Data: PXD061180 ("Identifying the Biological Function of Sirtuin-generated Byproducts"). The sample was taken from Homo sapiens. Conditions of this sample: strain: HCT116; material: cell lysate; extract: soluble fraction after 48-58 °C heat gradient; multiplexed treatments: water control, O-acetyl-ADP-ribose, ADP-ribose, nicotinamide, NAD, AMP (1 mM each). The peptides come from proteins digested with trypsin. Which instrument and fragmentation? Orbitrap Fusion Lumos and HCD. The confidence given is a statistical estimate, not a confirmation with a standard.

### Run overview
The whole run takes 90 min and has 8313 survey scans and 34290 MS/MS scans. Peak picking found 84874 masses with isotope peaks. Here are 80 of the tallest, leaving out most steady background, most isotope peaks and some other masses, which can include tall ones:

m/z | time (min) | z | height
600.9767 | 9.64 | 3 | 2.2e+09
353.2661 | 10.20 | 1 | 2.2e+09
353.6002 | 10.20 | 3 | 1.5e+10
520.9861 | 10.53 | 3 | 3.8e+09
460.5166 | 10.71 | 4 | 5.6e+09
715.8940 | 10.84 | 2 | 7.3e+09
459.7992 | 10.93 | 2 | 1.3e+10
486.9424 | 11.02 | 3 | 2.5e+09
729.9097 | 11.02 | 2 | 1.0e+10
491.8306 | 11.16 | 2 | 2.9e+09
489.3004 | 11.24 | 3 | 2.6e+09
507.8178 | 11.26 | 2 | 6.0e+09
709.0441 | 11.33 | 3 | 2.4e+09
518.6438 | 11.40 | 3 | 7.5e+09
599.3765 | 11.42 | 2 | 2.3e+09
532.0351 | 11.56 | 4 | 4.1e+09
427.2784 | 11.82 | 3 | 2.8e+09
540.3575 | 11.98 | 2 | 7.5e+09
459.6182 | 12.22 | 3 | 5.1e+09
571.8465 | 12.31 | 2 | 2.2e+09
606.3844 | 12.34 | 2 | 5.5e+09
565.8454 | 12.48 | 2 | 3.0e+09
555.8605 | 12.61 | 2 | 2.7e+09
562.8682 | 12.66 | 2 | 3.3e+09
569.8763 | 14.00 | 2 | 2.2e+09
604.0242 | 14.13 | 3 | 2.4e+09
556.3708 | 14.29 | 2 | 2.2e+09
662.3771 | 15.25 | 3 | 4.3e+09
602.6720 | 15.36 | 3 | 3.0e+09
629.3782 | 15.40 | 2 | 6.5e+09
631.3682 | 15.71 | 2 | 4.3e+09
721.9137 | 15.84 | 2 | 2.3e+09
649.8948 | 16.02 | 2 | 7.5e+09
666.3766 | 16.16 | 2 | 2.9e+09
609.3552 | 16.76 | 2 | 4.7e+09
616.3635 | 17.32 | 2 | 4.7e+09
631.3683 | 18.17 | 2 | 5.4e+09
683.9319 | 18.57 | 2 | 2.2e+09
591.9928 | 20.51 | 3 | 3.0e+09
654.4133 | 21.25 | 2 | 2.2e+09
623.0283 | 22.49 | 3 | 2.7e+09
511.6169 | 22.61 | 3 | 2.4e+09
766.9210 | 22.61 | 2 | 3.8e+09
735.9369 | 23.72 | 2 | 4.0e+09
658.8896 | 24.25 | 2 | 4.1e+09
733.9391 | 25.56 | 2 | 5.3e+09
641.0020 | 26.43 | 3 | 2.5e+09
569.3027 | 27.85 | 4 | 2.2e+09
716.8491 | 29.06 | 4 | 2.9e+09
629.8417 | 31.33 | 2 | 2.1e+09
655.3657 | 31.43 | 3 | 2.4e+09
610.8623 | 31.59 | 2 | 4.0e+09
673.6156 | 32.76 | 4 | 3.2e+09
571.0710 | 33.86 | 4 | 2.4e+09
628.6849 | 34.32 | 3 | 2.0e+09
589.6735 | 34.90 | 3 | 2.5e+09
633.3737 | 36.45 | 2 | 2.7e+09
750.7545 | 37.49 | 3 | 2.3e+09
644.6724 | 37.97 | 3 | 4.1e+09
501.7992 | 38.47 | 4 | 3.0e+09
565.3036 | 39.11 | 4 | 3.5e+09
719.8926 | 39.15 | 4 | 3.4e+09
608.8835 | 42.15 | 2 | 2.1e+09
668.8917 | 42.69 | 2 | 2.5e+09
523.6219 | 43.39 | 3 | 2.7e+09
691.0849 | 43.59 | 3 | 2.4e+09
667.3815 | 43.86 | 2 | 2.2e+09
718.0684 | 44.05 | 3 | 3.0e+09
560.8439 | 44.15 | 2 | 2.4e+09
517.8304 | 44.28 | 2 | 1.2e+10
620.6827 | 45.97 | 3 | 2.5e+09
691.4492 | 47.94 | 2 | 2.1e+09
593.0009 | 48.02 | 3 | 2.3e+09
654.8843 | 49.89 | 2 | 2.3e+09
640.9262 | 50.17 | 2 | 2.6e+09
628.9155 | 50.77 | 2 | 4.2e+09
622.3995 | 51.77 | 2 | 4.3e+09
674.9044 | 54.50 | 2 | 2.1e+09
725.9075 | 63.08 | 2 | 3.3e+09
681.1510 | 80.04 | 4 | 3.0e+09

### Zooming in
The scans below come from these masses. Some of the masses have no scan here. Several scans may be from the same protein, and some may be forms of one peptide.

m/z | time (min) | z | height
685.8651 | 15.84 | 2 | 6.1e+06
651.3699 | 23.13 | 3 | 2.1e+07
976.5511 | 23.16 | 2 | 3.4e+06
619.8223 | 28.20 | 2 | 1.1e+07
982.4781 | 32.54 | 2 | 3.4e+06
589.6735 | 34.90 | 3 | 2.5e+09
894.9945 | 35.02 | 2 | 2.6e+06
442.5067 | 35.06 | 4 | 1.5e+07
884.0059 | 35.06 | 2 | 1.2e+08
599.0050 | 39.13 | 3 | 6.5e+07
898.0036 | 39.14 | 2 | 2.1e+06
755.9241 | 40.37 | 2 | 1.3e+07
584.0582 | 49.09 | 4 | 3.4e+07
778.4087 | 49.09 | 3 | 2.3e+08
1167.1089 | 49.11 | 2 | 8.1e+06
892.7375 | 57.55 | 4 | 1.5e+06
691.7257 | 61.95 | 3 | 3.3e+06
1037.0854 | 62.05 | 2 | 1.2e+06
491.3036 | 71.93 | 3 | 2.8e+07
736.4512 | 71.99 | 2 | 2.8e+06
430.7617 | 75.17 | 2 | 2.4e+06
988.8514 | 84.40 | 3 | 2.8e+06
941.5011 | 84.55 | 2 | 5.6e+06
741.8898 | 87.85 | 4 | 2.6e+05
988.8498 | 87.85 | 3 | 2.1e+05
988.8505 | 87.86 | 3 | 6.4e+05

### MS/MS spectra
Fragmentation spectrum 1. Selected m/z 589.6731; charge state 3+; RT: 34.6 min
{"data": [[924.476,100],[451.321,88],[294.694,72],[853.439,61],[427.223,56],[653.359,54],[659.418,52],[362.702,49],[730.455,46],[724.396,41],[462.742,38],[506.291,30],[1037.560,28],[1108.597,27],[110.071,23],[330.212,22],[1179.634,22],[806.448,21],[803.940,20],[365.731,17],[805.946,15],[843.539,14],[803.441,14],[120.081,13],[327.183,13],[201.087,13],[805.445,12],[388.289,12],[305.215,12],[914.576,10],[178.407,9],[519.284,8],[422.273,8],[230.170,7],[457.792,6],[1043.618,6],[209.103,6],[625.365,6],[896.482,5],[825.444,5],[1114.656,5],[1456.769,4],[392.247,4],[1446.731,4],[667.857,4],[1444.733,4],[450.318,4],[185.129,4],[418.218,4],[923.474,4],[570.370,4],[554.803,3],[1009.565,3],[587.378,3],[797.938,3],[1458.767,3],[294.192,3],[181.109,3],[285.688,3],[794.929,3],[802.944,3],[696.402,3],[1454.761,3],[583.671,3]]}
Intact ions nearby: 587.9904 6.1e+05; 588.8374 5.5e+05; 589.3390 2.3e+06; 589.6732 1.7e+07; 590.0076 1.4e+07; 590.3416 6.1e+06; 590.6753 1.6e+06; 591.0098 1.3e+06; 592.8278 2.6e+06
What each peak is: 451.321 = y1 +K(+304.21) | 294.694 = y2^2 +H | 659.418 = y3 +A | 330.212 = y3^2 | 730.455 = y4 +A | 365.731 = y4^2 | 843.539 = y5 +L | 422.273 = y5^2 | 914.576 = y6 +A | 457.792 = y6^2 | 1043.618 = y7 +E | 1114.656 = y8 +A | 392.247 = b1 +(+304.21)-S | 506.291 = b2 +N | 653.359 = b3 +F | 724.396 = b4 +A | 853.439 = b5 +E | 924.476 = b6 +A | 1037.560 = b7 +L | 1108.597 = b8 +A | 1179.634 = b9 +A | 570.370 = y2-H2O | 625.365 = a3 | 696.402 = a4 | 825.444 = a5 | 896.482 = a6 | 1009.565 = a7 | 583.671 = p-H2O^3 | 181.109 = int AH-CO | 185.129 = int AL | 201.087 = int AE | 209.103 = int AH | 110.071 = imm H | 120.081 = imm F | 305.215 = cleaved tag
ID: (+304.21)-SNFAEALAAHK(+304.21) [near certain, 99%]
From: Protein disulfide-isomerase (P4HB, P07237)

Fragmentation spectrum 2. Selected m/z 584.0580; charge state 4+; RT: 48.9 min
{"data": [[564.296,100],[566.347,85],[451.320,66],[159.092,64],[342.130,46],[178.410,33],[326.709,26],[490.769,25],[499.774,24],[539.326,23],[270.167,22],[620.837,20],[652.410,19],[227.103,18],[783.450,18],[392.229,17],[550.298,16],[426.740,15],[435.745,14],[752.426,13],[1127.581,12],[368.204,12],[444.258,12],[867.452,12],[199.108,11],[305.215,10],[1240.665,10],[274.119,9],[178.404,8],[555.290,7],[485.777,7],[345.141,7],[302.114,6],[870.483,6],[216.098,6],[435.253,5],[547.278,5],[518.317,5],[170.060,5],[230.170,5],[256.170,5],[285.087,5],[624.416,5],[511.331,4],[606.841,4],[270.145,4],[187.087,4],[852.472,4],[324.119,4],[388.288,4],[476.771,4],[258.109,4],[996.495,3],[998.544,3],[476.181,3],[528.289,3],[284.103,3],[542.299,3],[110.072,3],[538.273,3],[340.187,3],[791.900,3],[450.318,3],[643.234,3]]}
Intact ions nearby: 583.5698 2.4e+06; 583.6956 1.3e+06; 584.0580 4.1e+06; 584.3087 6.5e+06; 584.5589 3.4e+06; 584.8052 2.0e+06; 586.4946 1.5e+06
What each peak is: 451.320 = y1 +K(+304.21) | 566.347 = y2 +D | 752.426 = y3 +W | 867.452 = y4 +D | 996.495 = y5 +E | 547.278 = y6^2 +P | 539.326 = b2 +(+304.21)-PH | 270.167 = b2^2 | 652.410 = b3 +L | 326.709 = b3^2 | 783.450 = b4 +M | 392.229 = b4^2 | 870.483 = b5 +S | 435.745 = b5^2 | 998.544 = b6 +Q | 499.774 = b6^2 | 1127.581 = b7 +E | 564.296 = b7^2 | 1240.665 = b8 +L | 620.837 = b8^2 | 368.204 = y3-NH3^2 | 538.273 = y6-H2O^2 | 852.472 = b5-H2O | 426.740 = b5-H2O^2 | 490.769 = b6-H2O^2 | 555.290 = b7-H2O^2 | 511.331 = a2 | 624.416 = a3 | 199.108 = int PE-CO | 216.098 = int SQ | 227.103 = int PE | 258.109 = int QE | 274.119 = int DW-CO | 302.114 = int DW | 324.119 = int PED-H2O | 340.187 = int ELP | 342.130 = int PED | 345.141 = int SQE | 476.181 = int MSQE | 643.234 = int PEDWD | 110.072 = imm H | 159.092 = imm W | 305.215 = cleaved tag
ID: (+304.21)-PHLMSQELPEDWDK(+304.21) [near certain, 99%]
From: Protein disulfide-isomerase (P4HB, P07237)

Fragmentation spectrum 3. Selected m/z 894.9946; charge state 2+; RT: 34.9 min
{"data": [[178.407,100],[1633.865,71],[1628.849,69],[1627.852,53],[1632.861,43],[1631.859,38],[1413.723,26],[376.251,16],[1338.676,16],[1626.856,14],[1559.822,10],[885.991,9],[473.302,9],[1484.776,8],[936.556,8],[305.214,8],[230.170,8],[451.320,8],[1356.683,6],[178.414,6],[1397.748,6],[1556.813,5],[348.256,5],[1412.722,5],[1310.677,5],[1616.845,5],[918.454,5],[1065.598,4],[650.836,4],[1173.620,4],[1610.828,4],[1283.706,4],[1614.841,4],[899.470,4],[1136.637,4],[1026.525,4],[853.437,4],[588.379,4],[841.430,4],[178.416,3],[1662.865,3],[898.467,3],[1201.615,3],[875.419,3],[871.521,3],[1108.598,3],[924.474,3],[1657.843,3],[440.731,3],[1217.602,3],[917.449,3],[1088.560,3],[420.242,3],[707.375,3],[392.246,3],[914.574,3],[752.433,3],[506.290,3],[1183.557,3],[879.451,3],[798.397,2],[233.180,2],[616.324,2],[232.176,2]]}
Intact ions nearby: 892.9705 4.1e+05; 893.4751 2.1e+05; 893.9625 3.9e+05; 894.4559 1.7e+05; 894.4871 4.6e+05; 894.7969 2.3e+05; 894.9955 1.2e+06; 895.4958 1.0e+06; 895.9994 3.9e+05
What each peak is: no ion series assigned
ID: unassigned

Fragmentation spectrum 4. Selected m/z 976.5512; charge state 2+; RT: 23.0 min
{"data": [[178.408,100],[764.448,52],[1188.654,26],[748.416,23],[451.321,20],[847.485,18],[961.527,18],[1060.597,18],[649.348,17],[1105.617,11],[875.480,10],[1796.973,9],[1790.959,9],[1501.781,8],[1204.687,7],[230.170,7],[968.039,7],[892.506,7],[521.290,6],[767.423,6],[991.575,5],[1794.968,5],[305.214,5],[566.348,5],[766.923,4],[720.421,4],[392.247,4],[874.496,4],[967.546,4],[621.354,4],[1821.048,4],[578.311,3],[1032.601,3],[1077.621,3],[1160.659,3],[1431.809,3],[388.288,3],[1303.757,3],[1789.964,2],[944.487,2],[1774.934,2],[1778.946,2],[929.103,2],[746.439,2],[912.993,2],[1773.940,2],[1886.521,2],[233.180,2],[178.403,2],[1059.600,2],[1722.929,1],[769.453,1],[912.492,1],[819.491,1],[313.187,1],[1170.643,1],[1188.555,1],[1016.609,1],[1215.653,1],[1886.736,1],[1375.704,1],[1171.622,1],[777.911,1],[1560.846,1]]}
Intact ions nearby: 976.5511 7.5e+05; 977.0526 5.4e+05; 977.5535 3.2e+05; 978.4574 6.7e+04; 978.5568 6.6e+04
What each peak is: 451.321 = y1 +K(+304.21) | 566.348 = y2 +D | 764.448 = y4 +PT | 892.506 = y5 +Q | 991.575 = y6 +V | 1105.617 = y7 +N | 1204.687 = y8 +V | 1303.757 = y9 +V | 1431.809 = y11 +GA | 1560.846 = y12 +E | 392.247 = b1 +(+304.21)-S | 521.290 = b2 +E | 578.311 = b3 +G | 649.348 = b4 +A | 748.416 = b5 +V | 847.485 = b6 +V | 961.527 = b7 +N | 1060.597 = b8 +V | 1188.654 = b9 +Q | 1501.781 = b12 +PTD | 746.439 = y4-H2O | 874.496 = y5-H2O | 875.480 = y5-NH3 | 1170.643 = b9-H2O | 1171.622 = b9-NH3 | 621.354 = a4 | 720.421 = a5 | 819.491 = a6 | 1032.601 = a8 | 1160.659 = a9 | 967.546 = p-H2O^2 | 968.039 = p-NH3^2 | 313.187 = int VVN | 305.214 = cleaved tag
ID: (+304.21)-SEGAVVNVQPTDK(+304.21) [near certain, 99%]
From: Immunoglobulin superfamily member 3 (IGSF3, O75054)

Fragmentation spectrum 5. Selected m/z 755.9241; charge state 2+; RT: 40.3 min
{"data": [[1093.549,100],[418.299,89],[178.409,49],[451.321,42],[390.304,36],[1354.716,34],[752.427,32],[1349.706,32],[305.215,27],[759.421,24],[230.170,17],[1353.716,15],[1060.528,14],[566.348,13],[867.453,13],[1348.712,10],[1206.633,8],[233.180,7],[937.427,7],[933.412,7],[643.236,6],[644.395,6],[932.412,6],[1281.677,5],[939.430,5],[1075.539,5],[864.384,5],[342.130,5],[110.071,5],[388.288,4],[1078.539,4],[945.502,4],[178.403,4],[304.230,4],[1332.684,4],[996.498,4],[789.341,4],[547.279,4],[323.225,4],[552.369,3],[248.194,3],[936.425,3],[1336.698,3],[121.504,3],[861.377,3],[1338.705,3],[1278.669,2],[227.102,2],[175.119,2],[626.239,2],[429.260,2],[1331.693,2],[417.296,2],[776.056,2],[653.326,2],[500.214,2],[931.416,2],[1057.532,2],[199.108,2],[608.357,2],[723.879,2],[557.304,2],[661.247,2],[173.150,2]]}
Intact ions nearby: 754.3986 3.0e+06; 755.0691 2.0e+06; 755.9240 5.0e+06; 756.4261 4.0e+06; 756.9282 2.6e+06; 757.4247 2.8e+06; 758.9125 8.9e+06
Relative to scan 2, this peptide measures about 822.37 Da lighter. Recurring here: that scan's y1, y2, y3, y4, y5 and y6^2. Shifted by that mass: scan 2's b8 to 418.299 (b1 here).
What each peak is: 451.321 = y1 +K(+304.21) | 566.348 = y2 +D | 752.427 = y3 +W | 867.453 = y4 +D | 996.498 = y5 +E | 1093.549 = y6 +P | 547.279 = y6^2 | 418.299 = b1 +(+304.21)-L | 644.395 = b3 +PE | 759.421 = b4 +D | 945.502 = b5 +W | 1060.528 = b6 +D | 1075.539 = y6-H2O | 390.304 = a1 | 199.108 = int PE-CO | 227.102 = int PE | 342.130 = int PED | 643.236 = int PEDWD | 305.215 = cleaved tag
ID: (+304.21)-LPEDWDK(+304.21) [near certain, 99%]
From: Protein disulfide-isomerase (P4HB, P07237)

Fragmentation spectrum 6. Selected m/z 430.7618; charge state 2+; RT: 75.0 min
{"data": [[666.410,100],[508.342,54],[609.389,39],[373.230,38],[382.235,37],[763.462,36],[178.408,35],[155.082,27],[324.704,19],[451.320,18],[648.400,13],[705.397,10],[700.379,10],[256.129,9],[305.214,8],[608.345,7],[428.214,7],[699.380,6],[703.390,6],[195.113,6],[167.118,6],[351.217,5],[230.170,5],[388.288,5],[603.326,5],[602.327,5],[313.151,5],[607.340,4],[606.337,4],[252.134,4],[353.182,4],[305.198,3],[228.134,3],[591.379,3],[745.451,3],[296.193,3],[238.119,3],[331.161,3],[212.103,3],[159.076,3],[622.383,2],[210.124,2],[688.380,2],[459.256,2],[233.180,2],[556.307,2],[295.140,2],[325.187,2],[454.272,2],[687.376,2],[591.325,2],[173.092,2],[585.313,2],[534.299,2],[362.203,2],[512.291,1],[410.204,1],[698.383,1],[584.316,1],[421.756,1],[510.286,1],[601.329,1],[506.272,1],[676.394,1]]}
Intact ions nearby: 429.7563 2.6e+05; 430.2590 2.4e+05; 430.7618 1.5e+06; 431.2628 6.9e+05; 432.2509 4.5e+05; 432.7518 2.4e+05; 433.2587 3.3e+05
What each peak is: no ion series assigned
ID: none found

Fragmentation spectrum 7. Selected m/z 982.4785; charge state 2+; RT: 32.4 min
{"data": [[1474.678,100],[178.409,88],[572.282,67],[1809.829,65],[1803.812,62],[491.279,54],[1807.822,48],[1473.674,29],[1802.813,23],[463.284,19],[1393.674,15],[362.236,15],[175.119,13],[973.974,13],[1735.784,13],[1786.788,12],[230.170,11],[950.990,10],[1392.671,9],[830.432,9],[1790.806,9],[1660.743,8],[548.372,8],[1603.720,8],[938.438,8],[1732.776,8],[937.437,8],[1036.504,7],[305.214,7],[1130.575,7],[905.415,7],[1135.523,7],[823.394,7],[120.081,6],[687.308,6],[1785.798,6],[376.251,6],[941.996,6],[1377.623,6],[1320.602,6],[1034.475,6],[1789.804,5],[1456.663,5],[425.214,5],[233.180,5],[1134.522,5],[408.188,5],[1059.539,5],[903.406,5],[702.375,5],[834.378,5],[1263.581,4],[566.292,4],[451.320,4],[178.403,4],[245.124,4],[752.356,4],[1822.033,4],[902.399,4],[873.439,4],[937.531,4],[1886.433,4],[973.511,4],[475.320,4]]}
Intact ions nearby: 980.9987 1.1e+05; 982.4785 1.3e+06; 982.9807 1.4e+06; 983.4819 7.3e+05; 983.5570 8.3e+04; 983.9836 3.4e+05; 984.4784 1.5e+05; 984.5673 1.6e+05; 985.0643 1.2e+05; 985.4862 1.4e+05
What each peak is: 175.119 = y1 +R | 425.214 = y3 +YS | 572.282 = y4 +F | 687.308 = y5 +D | 834.378 = y6 +F | 905.415 = y7 +A | 1134.522 = y9 +TQ | 1473.674 = y13 | 362.236 = b1 +(+304.21)-G | 491.279 = b2 +E | 702.375 = b5 +PGG | 830.432 = b6 +Q | 1059.539 = b8 +TQ | 1130.575 = b9 +A | 1392.671 = b11 +FD | 245.124 = y2-NH3 | 408.188 = y3-NH3 | 463.284 = a2 | 120.081 = imm F | 305.214 = cleaved tag | 1135.523 = y9+i | 1393.674 = b11+i
ID: (+304.21)-GEPGGQTQAFDFYSR [near certain, 99%]
From: Phenazine biosynthesis-like domain-containing protein (PBLD, P30039)

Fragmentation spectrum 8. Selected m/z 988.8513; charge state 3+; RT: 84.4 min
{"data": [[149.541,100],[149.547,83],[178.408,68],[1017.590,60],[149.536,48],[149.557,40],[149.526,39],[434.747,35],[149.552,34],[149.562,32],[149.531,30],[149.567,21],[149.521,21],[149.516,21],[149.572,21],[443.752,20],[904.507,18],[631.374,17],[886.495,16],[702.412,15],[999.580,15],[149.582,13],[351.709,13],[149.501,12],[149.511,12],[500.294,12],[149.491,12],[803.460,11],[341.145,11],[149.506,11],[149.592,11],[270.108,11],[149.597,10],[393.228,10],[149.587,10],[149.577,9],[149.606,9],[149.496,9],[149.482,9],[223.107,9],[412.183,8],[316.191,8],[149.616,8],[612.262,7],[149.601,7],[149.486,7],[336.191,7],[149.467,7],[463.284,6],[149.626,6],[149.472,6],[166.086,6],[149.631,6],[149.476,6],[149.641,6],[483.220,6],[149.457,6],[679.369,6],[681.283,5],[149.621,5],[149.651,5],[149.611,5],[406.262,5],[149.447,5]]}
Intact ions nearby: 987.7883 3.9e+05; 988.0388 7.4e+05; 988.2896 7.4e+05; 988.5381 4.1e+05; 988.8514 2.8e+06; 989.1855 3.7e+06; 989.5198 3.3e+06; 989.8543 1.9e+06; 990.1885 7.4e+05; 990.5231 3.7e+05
What each peak is: 166.086 = y1 +F | 223.107 = y2 +G | 336.191 = y3 +I | 406.262 = b1 +(+304.21)-T | 463.284 = b2 +G | 631.374 = b4 +PA | 702.412 = b5 +A | 803.460 = b6 +T | 904.507 = b7 +T | 1017.590 = b8 +L | 886.495 = b7-H2O | 999.580 = b8-H2O
ID: (+304.21)-TGPAATTLPDGAAAESLVESSEVAVIGF [very likely, 90%]
From: Protein disulfide-isomerase (P4HB, P07237)

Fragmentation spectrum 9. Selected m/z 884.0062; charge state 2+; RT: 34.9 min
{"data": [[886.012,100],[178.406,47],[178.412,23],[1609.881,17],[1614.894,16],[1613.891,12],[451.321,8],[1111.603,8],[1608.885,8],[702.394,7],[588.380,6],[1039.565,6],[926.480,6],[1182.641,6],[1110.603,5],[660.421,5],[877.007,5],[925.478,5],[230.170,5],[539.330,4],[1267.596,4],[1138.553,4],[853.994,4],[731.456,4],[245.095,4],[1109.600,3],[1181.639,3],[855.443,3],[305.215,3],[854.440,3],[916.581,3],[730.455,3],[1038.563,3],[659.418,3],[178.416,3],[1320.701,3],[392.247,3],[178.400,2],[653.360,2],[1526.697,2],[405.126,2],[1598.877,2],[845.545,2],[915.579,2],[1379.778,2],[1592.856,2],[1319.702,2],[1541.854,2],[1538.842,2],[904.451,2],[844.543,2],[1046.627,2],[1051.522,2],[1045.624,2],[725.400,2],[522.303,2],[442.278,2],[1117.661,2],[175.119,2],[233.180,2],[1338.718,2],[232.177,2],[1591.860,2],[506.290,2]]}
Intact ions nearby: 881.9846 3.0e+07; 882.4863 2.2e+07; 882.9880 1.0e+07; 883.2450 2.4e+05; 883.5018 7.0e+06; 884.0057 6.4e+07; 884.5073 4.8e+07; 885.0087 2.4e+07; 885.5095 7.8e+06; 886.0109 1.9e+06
Same neutral mass as scan 1, at another charge and at about the same time. The peaks in common include scan 1's b1, b2, b3, y1, y3 and y4.
What each peak is: 451.321 = y1 +K(+304.21) | 588.380 = y2 +H | 659.418 = y3 +A | 730.455 = y4 +A | 392.247 = b1 +(+304.21)-S | 506.290 = b2 +N | 653.360 = b3 +F | 305.215 = cleaved tag
ID: (+304.21)-SNFAEALAAHK(+304.21) [very likely, 90%]
From: Protein disulfide-isomerase (P4HB, P07237)

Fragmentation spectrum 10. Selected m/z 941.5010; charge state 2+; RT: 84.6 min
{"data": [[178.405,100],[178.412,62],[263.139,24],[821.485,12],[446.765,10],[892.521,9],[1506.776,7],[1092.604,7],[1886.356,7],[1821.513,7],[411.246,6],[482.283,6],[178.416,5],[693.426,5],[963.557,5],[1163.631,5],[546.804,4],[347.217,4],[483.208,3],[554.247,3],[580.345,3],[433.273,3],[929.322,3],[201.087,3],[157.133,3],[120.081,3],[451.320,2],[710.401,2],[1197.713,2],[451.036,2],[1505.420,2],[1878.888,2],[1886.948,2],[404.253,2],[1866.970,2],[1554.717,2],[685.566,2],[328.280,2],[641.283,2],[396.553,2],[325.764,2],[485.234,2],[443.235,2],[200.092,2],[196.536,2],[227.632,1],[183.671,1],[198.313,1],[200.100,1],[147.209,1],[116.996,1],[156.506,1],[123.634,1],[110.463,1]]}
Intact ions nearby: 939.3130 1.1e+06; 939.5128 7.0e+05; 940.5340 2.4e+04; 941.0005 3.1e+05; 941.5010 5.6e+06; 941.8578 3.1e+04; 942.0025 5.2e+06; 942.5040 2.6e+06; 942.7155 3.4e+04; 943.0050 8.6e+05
What each peak is: 263.139 = y2 +PF | 433.273 = b1 +(+304.21)-Q | 580.345 = b2 +F | 693.426 = b3 +L | 821.485 = b4 +Q | 892.521 = b5 +A | 963.557 = b6 +A | 1092.604 = b7 +E | 1163.631 = b8 +A | 1506.776 = b11 +IDD | 120.081 = imm F
ID: (+304.21)-QFLQAAEAIDDIPF [near certain, 99%]
From: Protein disulfide-isomerase (P4HB, P07237)

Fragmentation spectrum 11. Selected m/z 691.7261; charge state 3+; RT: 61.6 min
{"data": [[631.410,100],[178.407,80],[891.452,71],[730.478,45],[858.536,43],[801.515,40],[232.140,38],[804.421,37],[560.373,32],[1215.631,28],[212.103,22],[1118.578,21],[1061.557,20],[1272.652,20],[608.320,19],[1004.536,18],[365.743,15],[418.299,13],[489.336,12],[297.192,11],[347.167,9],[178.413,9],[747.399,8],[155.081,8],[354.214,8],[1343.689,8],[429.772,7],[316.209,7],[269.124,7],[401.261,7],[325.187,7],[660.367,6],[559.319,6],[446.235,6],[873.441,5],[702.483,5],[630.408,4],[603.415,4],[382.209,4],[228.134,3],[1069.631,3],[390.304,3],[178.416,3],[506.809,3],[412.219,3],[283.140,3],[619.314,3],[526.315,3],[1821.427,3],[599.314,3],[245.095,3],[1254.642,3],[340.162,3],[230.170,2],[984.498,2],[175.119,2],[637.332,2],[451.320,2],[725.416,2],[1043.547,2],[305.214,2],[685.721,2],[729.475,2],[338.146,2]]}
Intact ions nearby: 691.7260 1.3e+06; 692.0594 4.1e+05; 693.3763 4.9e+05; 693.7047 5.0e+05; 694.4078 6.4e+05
What each peak is: 175.119 = y1 +R | 232.140 = y2 +G | 347.167 = y3 +D | 446.235 = y4 +V | 559.319 = y5 +L | 660.367 = y6 +T | 747.399 = y7 +S | 804.421 = y8 +G | 891.452 = y9 +S | 1004.536 = y10 +L | 1061.557 = y11 +G | 1118.578 = y12 +G | 1215.631 = y13 +P | 608.320 = y13^2 | 1272.652 = y14 +G | 1343.689 = y15 +A | 418.299 = b1 +(+304.21)-L | 489.336 = b2 +A | 560.373 = b3 +A | 631.410 = b4 +A | 730.478 = b5 +V | 801.515 = b6 +A | 858.536 = b7 +G | 1069.631 = b10 +PGG | 873.441 = y9-H2O | 1043.547 = y11-H2O | 599.314 = y13-H2O^2 | 1254.642 = y14-H2O | 390.304 = a1 | 603.415 = a4 | 702.483 = a5 | 685.721 = p-H2O^3 | 155.081 = int GP | 212.103 = int GPG | 228.134 = int VAG | 269.124 = int GPGG | 283.140 = int AGPG | 325.187 = int VAGP | 412.219 = int PGGLS | 305.214 = cleaved tag
ID: (+304.21)-LAAAVAGPGGLSGSTLVDGR [near certain, 99%]
From: Ubiquitin carboxyl-terminal hydrolase 24 (USP24, Q9UPU5)

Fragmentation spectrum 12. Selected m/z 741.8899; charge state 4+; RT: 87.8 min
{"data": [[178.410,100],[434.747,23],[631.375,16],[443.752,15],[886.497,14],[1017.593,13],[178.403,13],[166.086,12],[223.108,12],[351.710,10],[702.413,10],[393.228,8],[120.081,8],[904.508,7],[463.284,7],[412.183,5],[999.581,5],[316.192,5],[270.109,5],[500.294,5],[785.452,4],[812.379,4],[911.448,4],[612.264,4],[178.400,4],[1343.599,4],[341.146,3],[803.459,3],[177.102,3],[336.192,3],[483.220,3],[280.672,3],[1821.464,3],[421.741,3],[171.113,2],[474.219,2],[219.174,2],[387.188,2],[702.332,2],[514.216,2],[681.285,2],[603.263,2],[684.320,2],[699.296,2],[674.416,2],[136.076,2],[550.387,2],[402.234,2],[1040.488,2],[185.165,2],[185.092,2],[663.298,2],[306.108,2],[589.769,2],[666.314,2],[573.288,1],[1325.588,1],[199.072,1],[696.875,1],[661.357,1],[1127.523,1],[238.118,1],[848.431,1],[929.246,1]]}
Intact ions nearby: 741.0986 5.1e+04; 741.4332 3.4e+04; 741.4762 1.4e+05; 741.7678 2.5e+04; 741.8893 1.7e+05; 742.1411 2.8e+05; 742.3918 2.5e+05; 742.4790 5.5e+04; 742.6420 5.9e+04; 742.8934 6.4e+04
The same neutral mass as scan 8, in a different charge state, but 3 min later. The peaks in common include that scan's b4, b5, b6, b7, b8, y1, y2 and y3.
What each peak is: 166.086 = y1 +F | 223.108 = y2 +G | 336.192 = y3 +I | 463.284 = b2 +(+304.21)-TG | 631.375 = b4 +PA | 702.413 = b5 +A | 803.459 = b6 +T | 904.508 = b7 +T | 1017.593 = b8 +L | 785.452 = b6-H2O | 886.497 = b7-H2O | 999.581 = b8-H2O | 674.416 = a5 | 270.109 = int PDG | 341.146 = int PDGA | 387.188 = int SEVA | 412.183 = int PDGAA | 483.220 = int PDGAAA | 120.081 = imm F
ID: (+304.21)-TGPAATTLPDGAAAESLVESSEVAVIGF [very likely, 90%]
From: Protein disulfide-isomerase (P4HB, P07237)

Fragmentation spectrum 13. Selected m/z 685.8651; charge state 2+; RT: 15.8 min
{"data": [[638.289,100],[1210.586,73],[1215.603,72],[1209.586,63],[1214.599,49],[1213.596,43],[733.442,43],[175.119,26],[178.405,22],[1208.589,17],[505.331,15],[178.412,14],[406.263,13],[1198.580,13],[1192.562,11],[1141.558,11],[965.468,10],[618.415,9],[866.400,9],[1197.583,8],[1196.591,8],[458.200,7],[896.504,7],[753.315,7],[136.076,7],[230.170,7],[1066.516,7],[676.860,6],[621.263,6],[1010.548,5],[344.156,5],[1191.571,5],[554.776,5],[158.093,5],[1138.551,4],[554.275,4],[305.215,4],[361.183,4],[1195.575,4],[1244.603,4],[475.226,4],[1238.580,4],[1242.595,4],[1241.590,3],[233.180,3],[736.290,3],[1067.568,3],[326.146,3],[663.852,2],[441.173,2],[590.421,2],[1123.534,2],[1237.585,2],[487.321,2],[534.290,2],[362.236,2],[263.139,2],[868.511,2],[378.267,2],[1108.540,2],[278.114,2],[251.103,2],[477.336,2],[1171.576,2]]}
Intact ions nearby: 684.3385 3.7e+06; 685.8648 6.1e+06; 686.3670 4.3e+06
What each peak is: 175.119 = y1 +R | 361.183 = y3 +GE | 475.226 = y4 +N | 638.289 = y5 +Y | 753.315 = y6 +D | 866.400 = y7 +I | 965.468 = y8 +V | 406.263 = b1 +(+304.21)-T | 505.331 = b2 +V | 618.415 = b3 +I | 733.442 = b4 +D | 896.504 = b5 +Y | 1010.548 = b6 +N | 1067.568 = b7 +G | 158.093 = y1-NH3 | 344.156 = y3-NH3 | 458.200 = y4-NH3 | 621.263 = y5-NH3 | 736.290 = y6-NH3 | 487.321 = b2-H2O | 378.267 = a1 | 477.336 = a2 | 590.421 = a3 | 868.511 = a5 | 676.860 = p-H2O^2 | 136.076 = imm Y | 305.215 = cleaved tag
ID: (+304.21)-TVIDYNGER [near certain, 99%]
From: Protein disulfide-isomerase (P4HB, P07237)

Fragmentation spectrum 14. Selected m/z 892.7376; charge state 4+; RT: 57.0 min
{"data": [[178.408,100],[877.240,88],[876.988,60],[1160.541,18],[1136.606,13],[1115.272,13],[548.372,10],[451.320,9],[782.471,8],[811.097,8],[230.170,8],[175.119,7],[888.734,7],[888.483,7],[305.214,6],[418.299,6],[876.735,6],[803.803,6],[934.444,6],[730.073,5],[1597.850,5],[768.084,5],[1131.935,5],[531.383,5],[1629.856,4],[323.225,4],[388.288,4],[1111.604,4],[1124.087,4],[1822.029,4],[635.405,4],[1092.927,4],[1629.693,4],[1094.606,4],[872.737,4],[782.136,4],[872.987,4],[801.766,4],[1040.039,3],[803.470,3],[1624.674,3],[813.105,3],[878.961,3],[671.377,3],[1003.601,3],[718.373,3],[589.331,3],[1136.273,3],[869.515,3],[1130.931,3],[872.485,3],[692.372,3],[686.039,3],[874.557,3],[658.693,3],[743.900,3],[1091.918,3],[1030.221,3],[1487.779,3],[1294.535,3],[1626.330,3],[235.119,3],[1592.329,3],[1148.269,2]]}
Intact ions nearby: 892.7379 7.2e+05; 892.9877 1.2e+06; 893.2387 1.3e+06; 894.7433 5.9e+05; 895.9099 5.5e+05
What each peak is: 175.119 = y1 +R | 589.331 = y5 | 718.373 = y6 +E | 934.444 = y8 +SE | 1160.541 = y10 +PE | 1094.606 = y13^2 +K(+304.21)YK(+304.21) | 730.073 = y13^3 | 418.299 = b1 +(+304.21)-L | 531.383 = b2 +I | 874.557 = b5 +TLE | 1003.601 = b6 +E | 803.470 = b12^3 | 1131.935 = b21^3 | 1136.606 = y14-NH3^2 | 876.735 = p-CH4SO^4 | 888.483 = p-NH3^4 | 305.214 = cleaved tag | 803.803 = b12^3+i | 888.734 = p-NH3^4+i
ID: (+304.21)-LITLEEEM(+15.99)TK(+304.21)YK(+304.21)PESEELTAER [very likely, 90%]
From: Protein disulfide-isomerase (P4HB, P07237)

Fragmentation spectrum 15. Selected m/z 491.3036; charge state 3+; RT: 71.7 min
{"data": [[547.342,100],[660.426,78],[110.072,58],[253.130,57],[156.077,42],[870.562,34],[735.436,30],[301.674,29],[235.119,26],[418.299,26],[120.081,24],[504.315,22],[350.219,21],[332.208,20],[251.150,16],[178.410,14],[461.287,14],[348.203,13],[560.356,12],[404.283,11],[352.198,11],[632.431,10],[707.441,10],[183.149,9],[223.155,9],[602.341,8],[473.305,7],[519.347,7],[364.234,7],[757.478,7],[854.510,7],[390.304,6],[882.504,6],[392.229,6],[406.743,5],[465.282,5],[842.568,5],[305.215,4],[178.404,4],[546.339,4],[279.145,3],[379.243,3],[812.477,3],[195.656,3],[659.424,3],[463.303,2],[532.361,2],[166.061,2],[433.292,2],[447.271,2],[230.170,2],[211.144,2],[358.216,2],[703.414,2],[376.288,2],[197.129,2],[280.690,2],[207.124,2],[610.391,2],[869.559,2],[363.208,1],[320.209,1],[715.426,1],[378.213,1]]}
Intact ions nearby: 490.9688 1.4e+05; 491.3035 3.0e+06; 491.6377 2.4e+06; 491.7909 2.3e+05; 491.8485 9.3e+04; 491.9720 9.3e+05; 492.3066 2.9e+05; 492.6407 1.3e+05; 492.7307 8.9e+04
What each peak is: 156.077 = y1 +H | 253.130 = y2 +P | 352.198 = y3 +V | 465.282 = y4 +I | 602.341 = y5 +H | 301.674 = y5^2 | 715.426 = y6 +I | 358.216 = y6^2 | 812.477 = y7 +P | 406.743 = y7^2 | 418.299 = b1 +(+304.21)-I | 547.342 = b2 +E | 660.426 = b3 +I | 757.478 = b4 +P | 870.562 = b5 +I | 504.315 = b6^2 +H | 610.391 = b8^2 +IV | 235.119 = y2-H2O | 447.271 = y4-H2O | 390.304 = a1 | 519.347 = a2 | 632.431 = a3 | 842.568 = a5 | 183.149 = int IP-CO | 197.129 = int VP | 211.144 = int IP | 223.155 = int IH-CO | 251.150 = int IH | 348.203 = int PIH | 350.219 = int HIV | 364.234 = int IHI | 461.287 = int IPIH | 463.303 = int IHIV | 560.356 = int PIHIV | 110.072 = imm H | 305.215 = cleaved tag
ID: (+304.21)-IEIPIHIVPH [near certain, 99%]
From: Lys-63-specific deubiquitinase BRCC36 (BRCC3, P46736)

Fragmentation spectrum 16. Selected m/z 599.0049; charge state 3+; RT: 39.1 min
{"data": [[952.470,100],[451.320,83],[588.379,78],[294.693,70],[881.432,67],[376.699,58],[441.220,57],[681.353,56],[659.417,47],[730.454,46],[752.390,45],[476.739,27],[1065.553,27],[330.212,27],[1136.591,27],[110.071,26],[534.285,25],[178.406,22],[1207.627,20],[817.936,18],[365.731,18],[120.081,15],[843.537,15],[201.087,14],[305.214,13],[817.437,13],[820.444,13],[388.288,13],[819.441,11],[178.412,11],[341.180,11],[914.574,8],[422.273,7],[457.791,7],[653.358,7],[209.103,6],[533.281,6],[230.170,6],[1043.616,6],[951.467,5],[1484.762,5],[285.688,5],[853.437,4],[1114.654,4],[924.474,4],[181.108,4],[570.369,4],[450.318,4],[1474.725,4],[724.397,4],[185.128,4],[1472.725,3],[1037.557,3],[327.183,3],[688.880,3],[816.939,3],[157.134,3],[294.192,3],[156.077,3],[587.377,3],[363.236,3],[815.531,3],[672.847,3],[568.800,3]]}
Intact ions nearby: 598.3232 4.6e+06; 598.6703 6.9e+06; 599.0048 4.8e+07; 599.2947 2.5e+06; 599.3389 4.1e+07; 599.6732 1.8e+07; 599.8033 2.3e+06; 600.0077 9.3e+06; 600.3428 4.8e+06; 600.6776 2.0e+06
Relative to scan 9, the neutral mass is about 28.00 Da heavier. Shared peaks include scan 9's y1, y2, y3 and y4. Moved by the same mass: scan 9's b2 to 534.285, b3 to 681.353.
What each peak is: 451.320 = y1 +K(+304.21) | 588.379 = y2 +H | 294.693 = y2^2 | 659.417 = y3 +A | 330.212 = y3^2 | 730.454 = y4 +A | 365.731 = y4^2 | 843.537 = y5 +L | 422.273 = y5^2 | 914.574 = y6 +A | 457.791 = y6^2 | 1043.616 = y7 +E | 1114.654 = y8 +A | 534.285 = b2 +(+304.21)-S(+27.99)N | 681.353 = b3 +F | 752.390 = b4 +A | 881.432 = b5 +E | 952.470 = b6 +A | 1065.553 = b7 +L | 1136.591 = b8 +A | 1207.627 = b9 +A | 672.847 = b10^2 +H | 570.369 = y2-H2O | 653.358 = a3 | 724.397 = a4 | 853.437 = a5 | 924.474 = a6 | 1037.557 = a7 | 157.134 = int AL-CO | 181.108 = int AH-CO | 185.128 = int AL | 201.087 = int AE | 209.103 = int AH | 110.071 = imm H | 120.081 = imm F | 305.214 = cleaved tag
ID: (+304.21)-S(+27.99)NFAEALAAHK(+304.21) [very likely, 90%]
From: Protein disulfide-isomerase (P4HB, P07237)

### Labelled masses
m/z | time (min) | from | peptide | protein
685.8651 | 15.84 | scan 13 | (+304.21)-TVIDYNGER | P4HB
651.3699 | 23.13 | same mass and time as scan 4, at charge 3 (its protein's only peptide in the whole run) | (+304.21)-SEGAVVNVQPTDK(+304.21) | IGSF3 (rests on one peptide)
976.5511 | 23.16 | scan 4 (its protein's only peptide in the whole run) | (+304.21)-SEGAVVNVQPTDK(+304.21) | IGSF3 (rests on one peptide)
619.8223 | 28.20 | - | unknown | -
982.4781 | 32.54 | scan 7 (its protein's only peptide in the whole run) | (+304.21)-GEPGGQTQAFDFYSR | PBLD (rests on one peptide)
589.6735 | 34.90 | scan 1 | (+304.21)-SNFAEALAAHK(+304.21) | P4HB
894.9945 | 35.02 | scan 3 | unknown | -
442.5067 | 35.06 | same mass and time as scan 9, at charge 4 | (+304.21)-SNFAEALAAHK(+304.21) | P4HB
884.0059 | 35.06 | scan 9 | (+304.21)-SNFAEALAAHK(+304.21) | P4HB
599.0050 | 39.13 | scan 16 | (+304.21)-S(+27.99)NFAEALAAHK(+304.21) | P4HB
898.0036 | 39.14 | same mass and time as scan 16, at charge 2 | (+304.21)-S(+27.99)NFAEALAAHK(+304.21) | P4HB
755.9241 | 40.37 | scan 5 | (+304.21)-LPEDWDK(+304.21) | P4HB
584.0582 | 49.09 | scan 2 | (+304.21)-PHLMSQELPEDWDK(+304.21) | P4HB
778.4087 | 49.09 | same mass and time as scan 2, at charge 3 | (+304.21)-PHLMSQELPEDWDK(+304.21) | P4HB
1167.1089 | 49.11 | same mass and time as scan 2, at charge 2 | (+304.21)-PHLMSQELPEDWDK(+304.21) | P4HB
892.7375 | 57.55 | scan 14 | (+304.21)-LITLEEEM(+15.99)TK(+304.21)YK(+304.21)PESEELTAER | P4HB
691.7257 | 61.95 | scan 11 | (+304.21)-LAAAVAGPGGLSGSTLVDGR | USP24
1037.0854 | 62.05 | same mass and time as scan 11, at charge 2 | (+304.21)-LAAAVAGPGGLSGSTLVDGR | USP24
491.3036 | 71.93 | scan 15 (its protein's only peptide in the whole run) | (+304.21)-IEIPIHIVPH | BRCC3 (rests on one peptide)
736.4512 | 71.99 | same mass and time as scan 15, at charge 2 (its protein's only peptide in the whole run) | (+304.21)-IEIPIHIVPH | BRCC3 (rests on one peptide)
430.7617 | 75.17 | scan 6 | unknown | -
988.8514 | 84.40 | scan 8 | (+304.21)-TGPAATTLPDGAAAESLVESSEVAVIGF | P4HB
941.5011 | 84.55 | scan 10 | (+304.21)-QFLQAAEAIDDIPF | P4HB
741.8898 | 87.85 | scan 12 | (+304.21)-TGPAATTLPDGAAAESLVESSEVAVIGF | P4HB
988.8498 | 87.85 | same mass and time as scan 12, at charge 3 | (+304.21)-TGPAATTLPDGAAAESLVESSEVAVIGF | P4HB
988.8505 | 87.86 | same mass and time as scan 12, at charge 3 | (+304.21)-TGPAATTLPDGAAAESLVESSEVAVIGF | P4HB

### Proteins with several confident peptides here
- Scans 1, 2, 5, 8, 9, 10, 12, 13, 14 and 16: 7 peptides of Protein disulfide-isomerase (P4HB, P07237). These scans cover residues 32-42, 133-160, 171-184, 317-338, 353-366 and 453-461 of its 508 residues.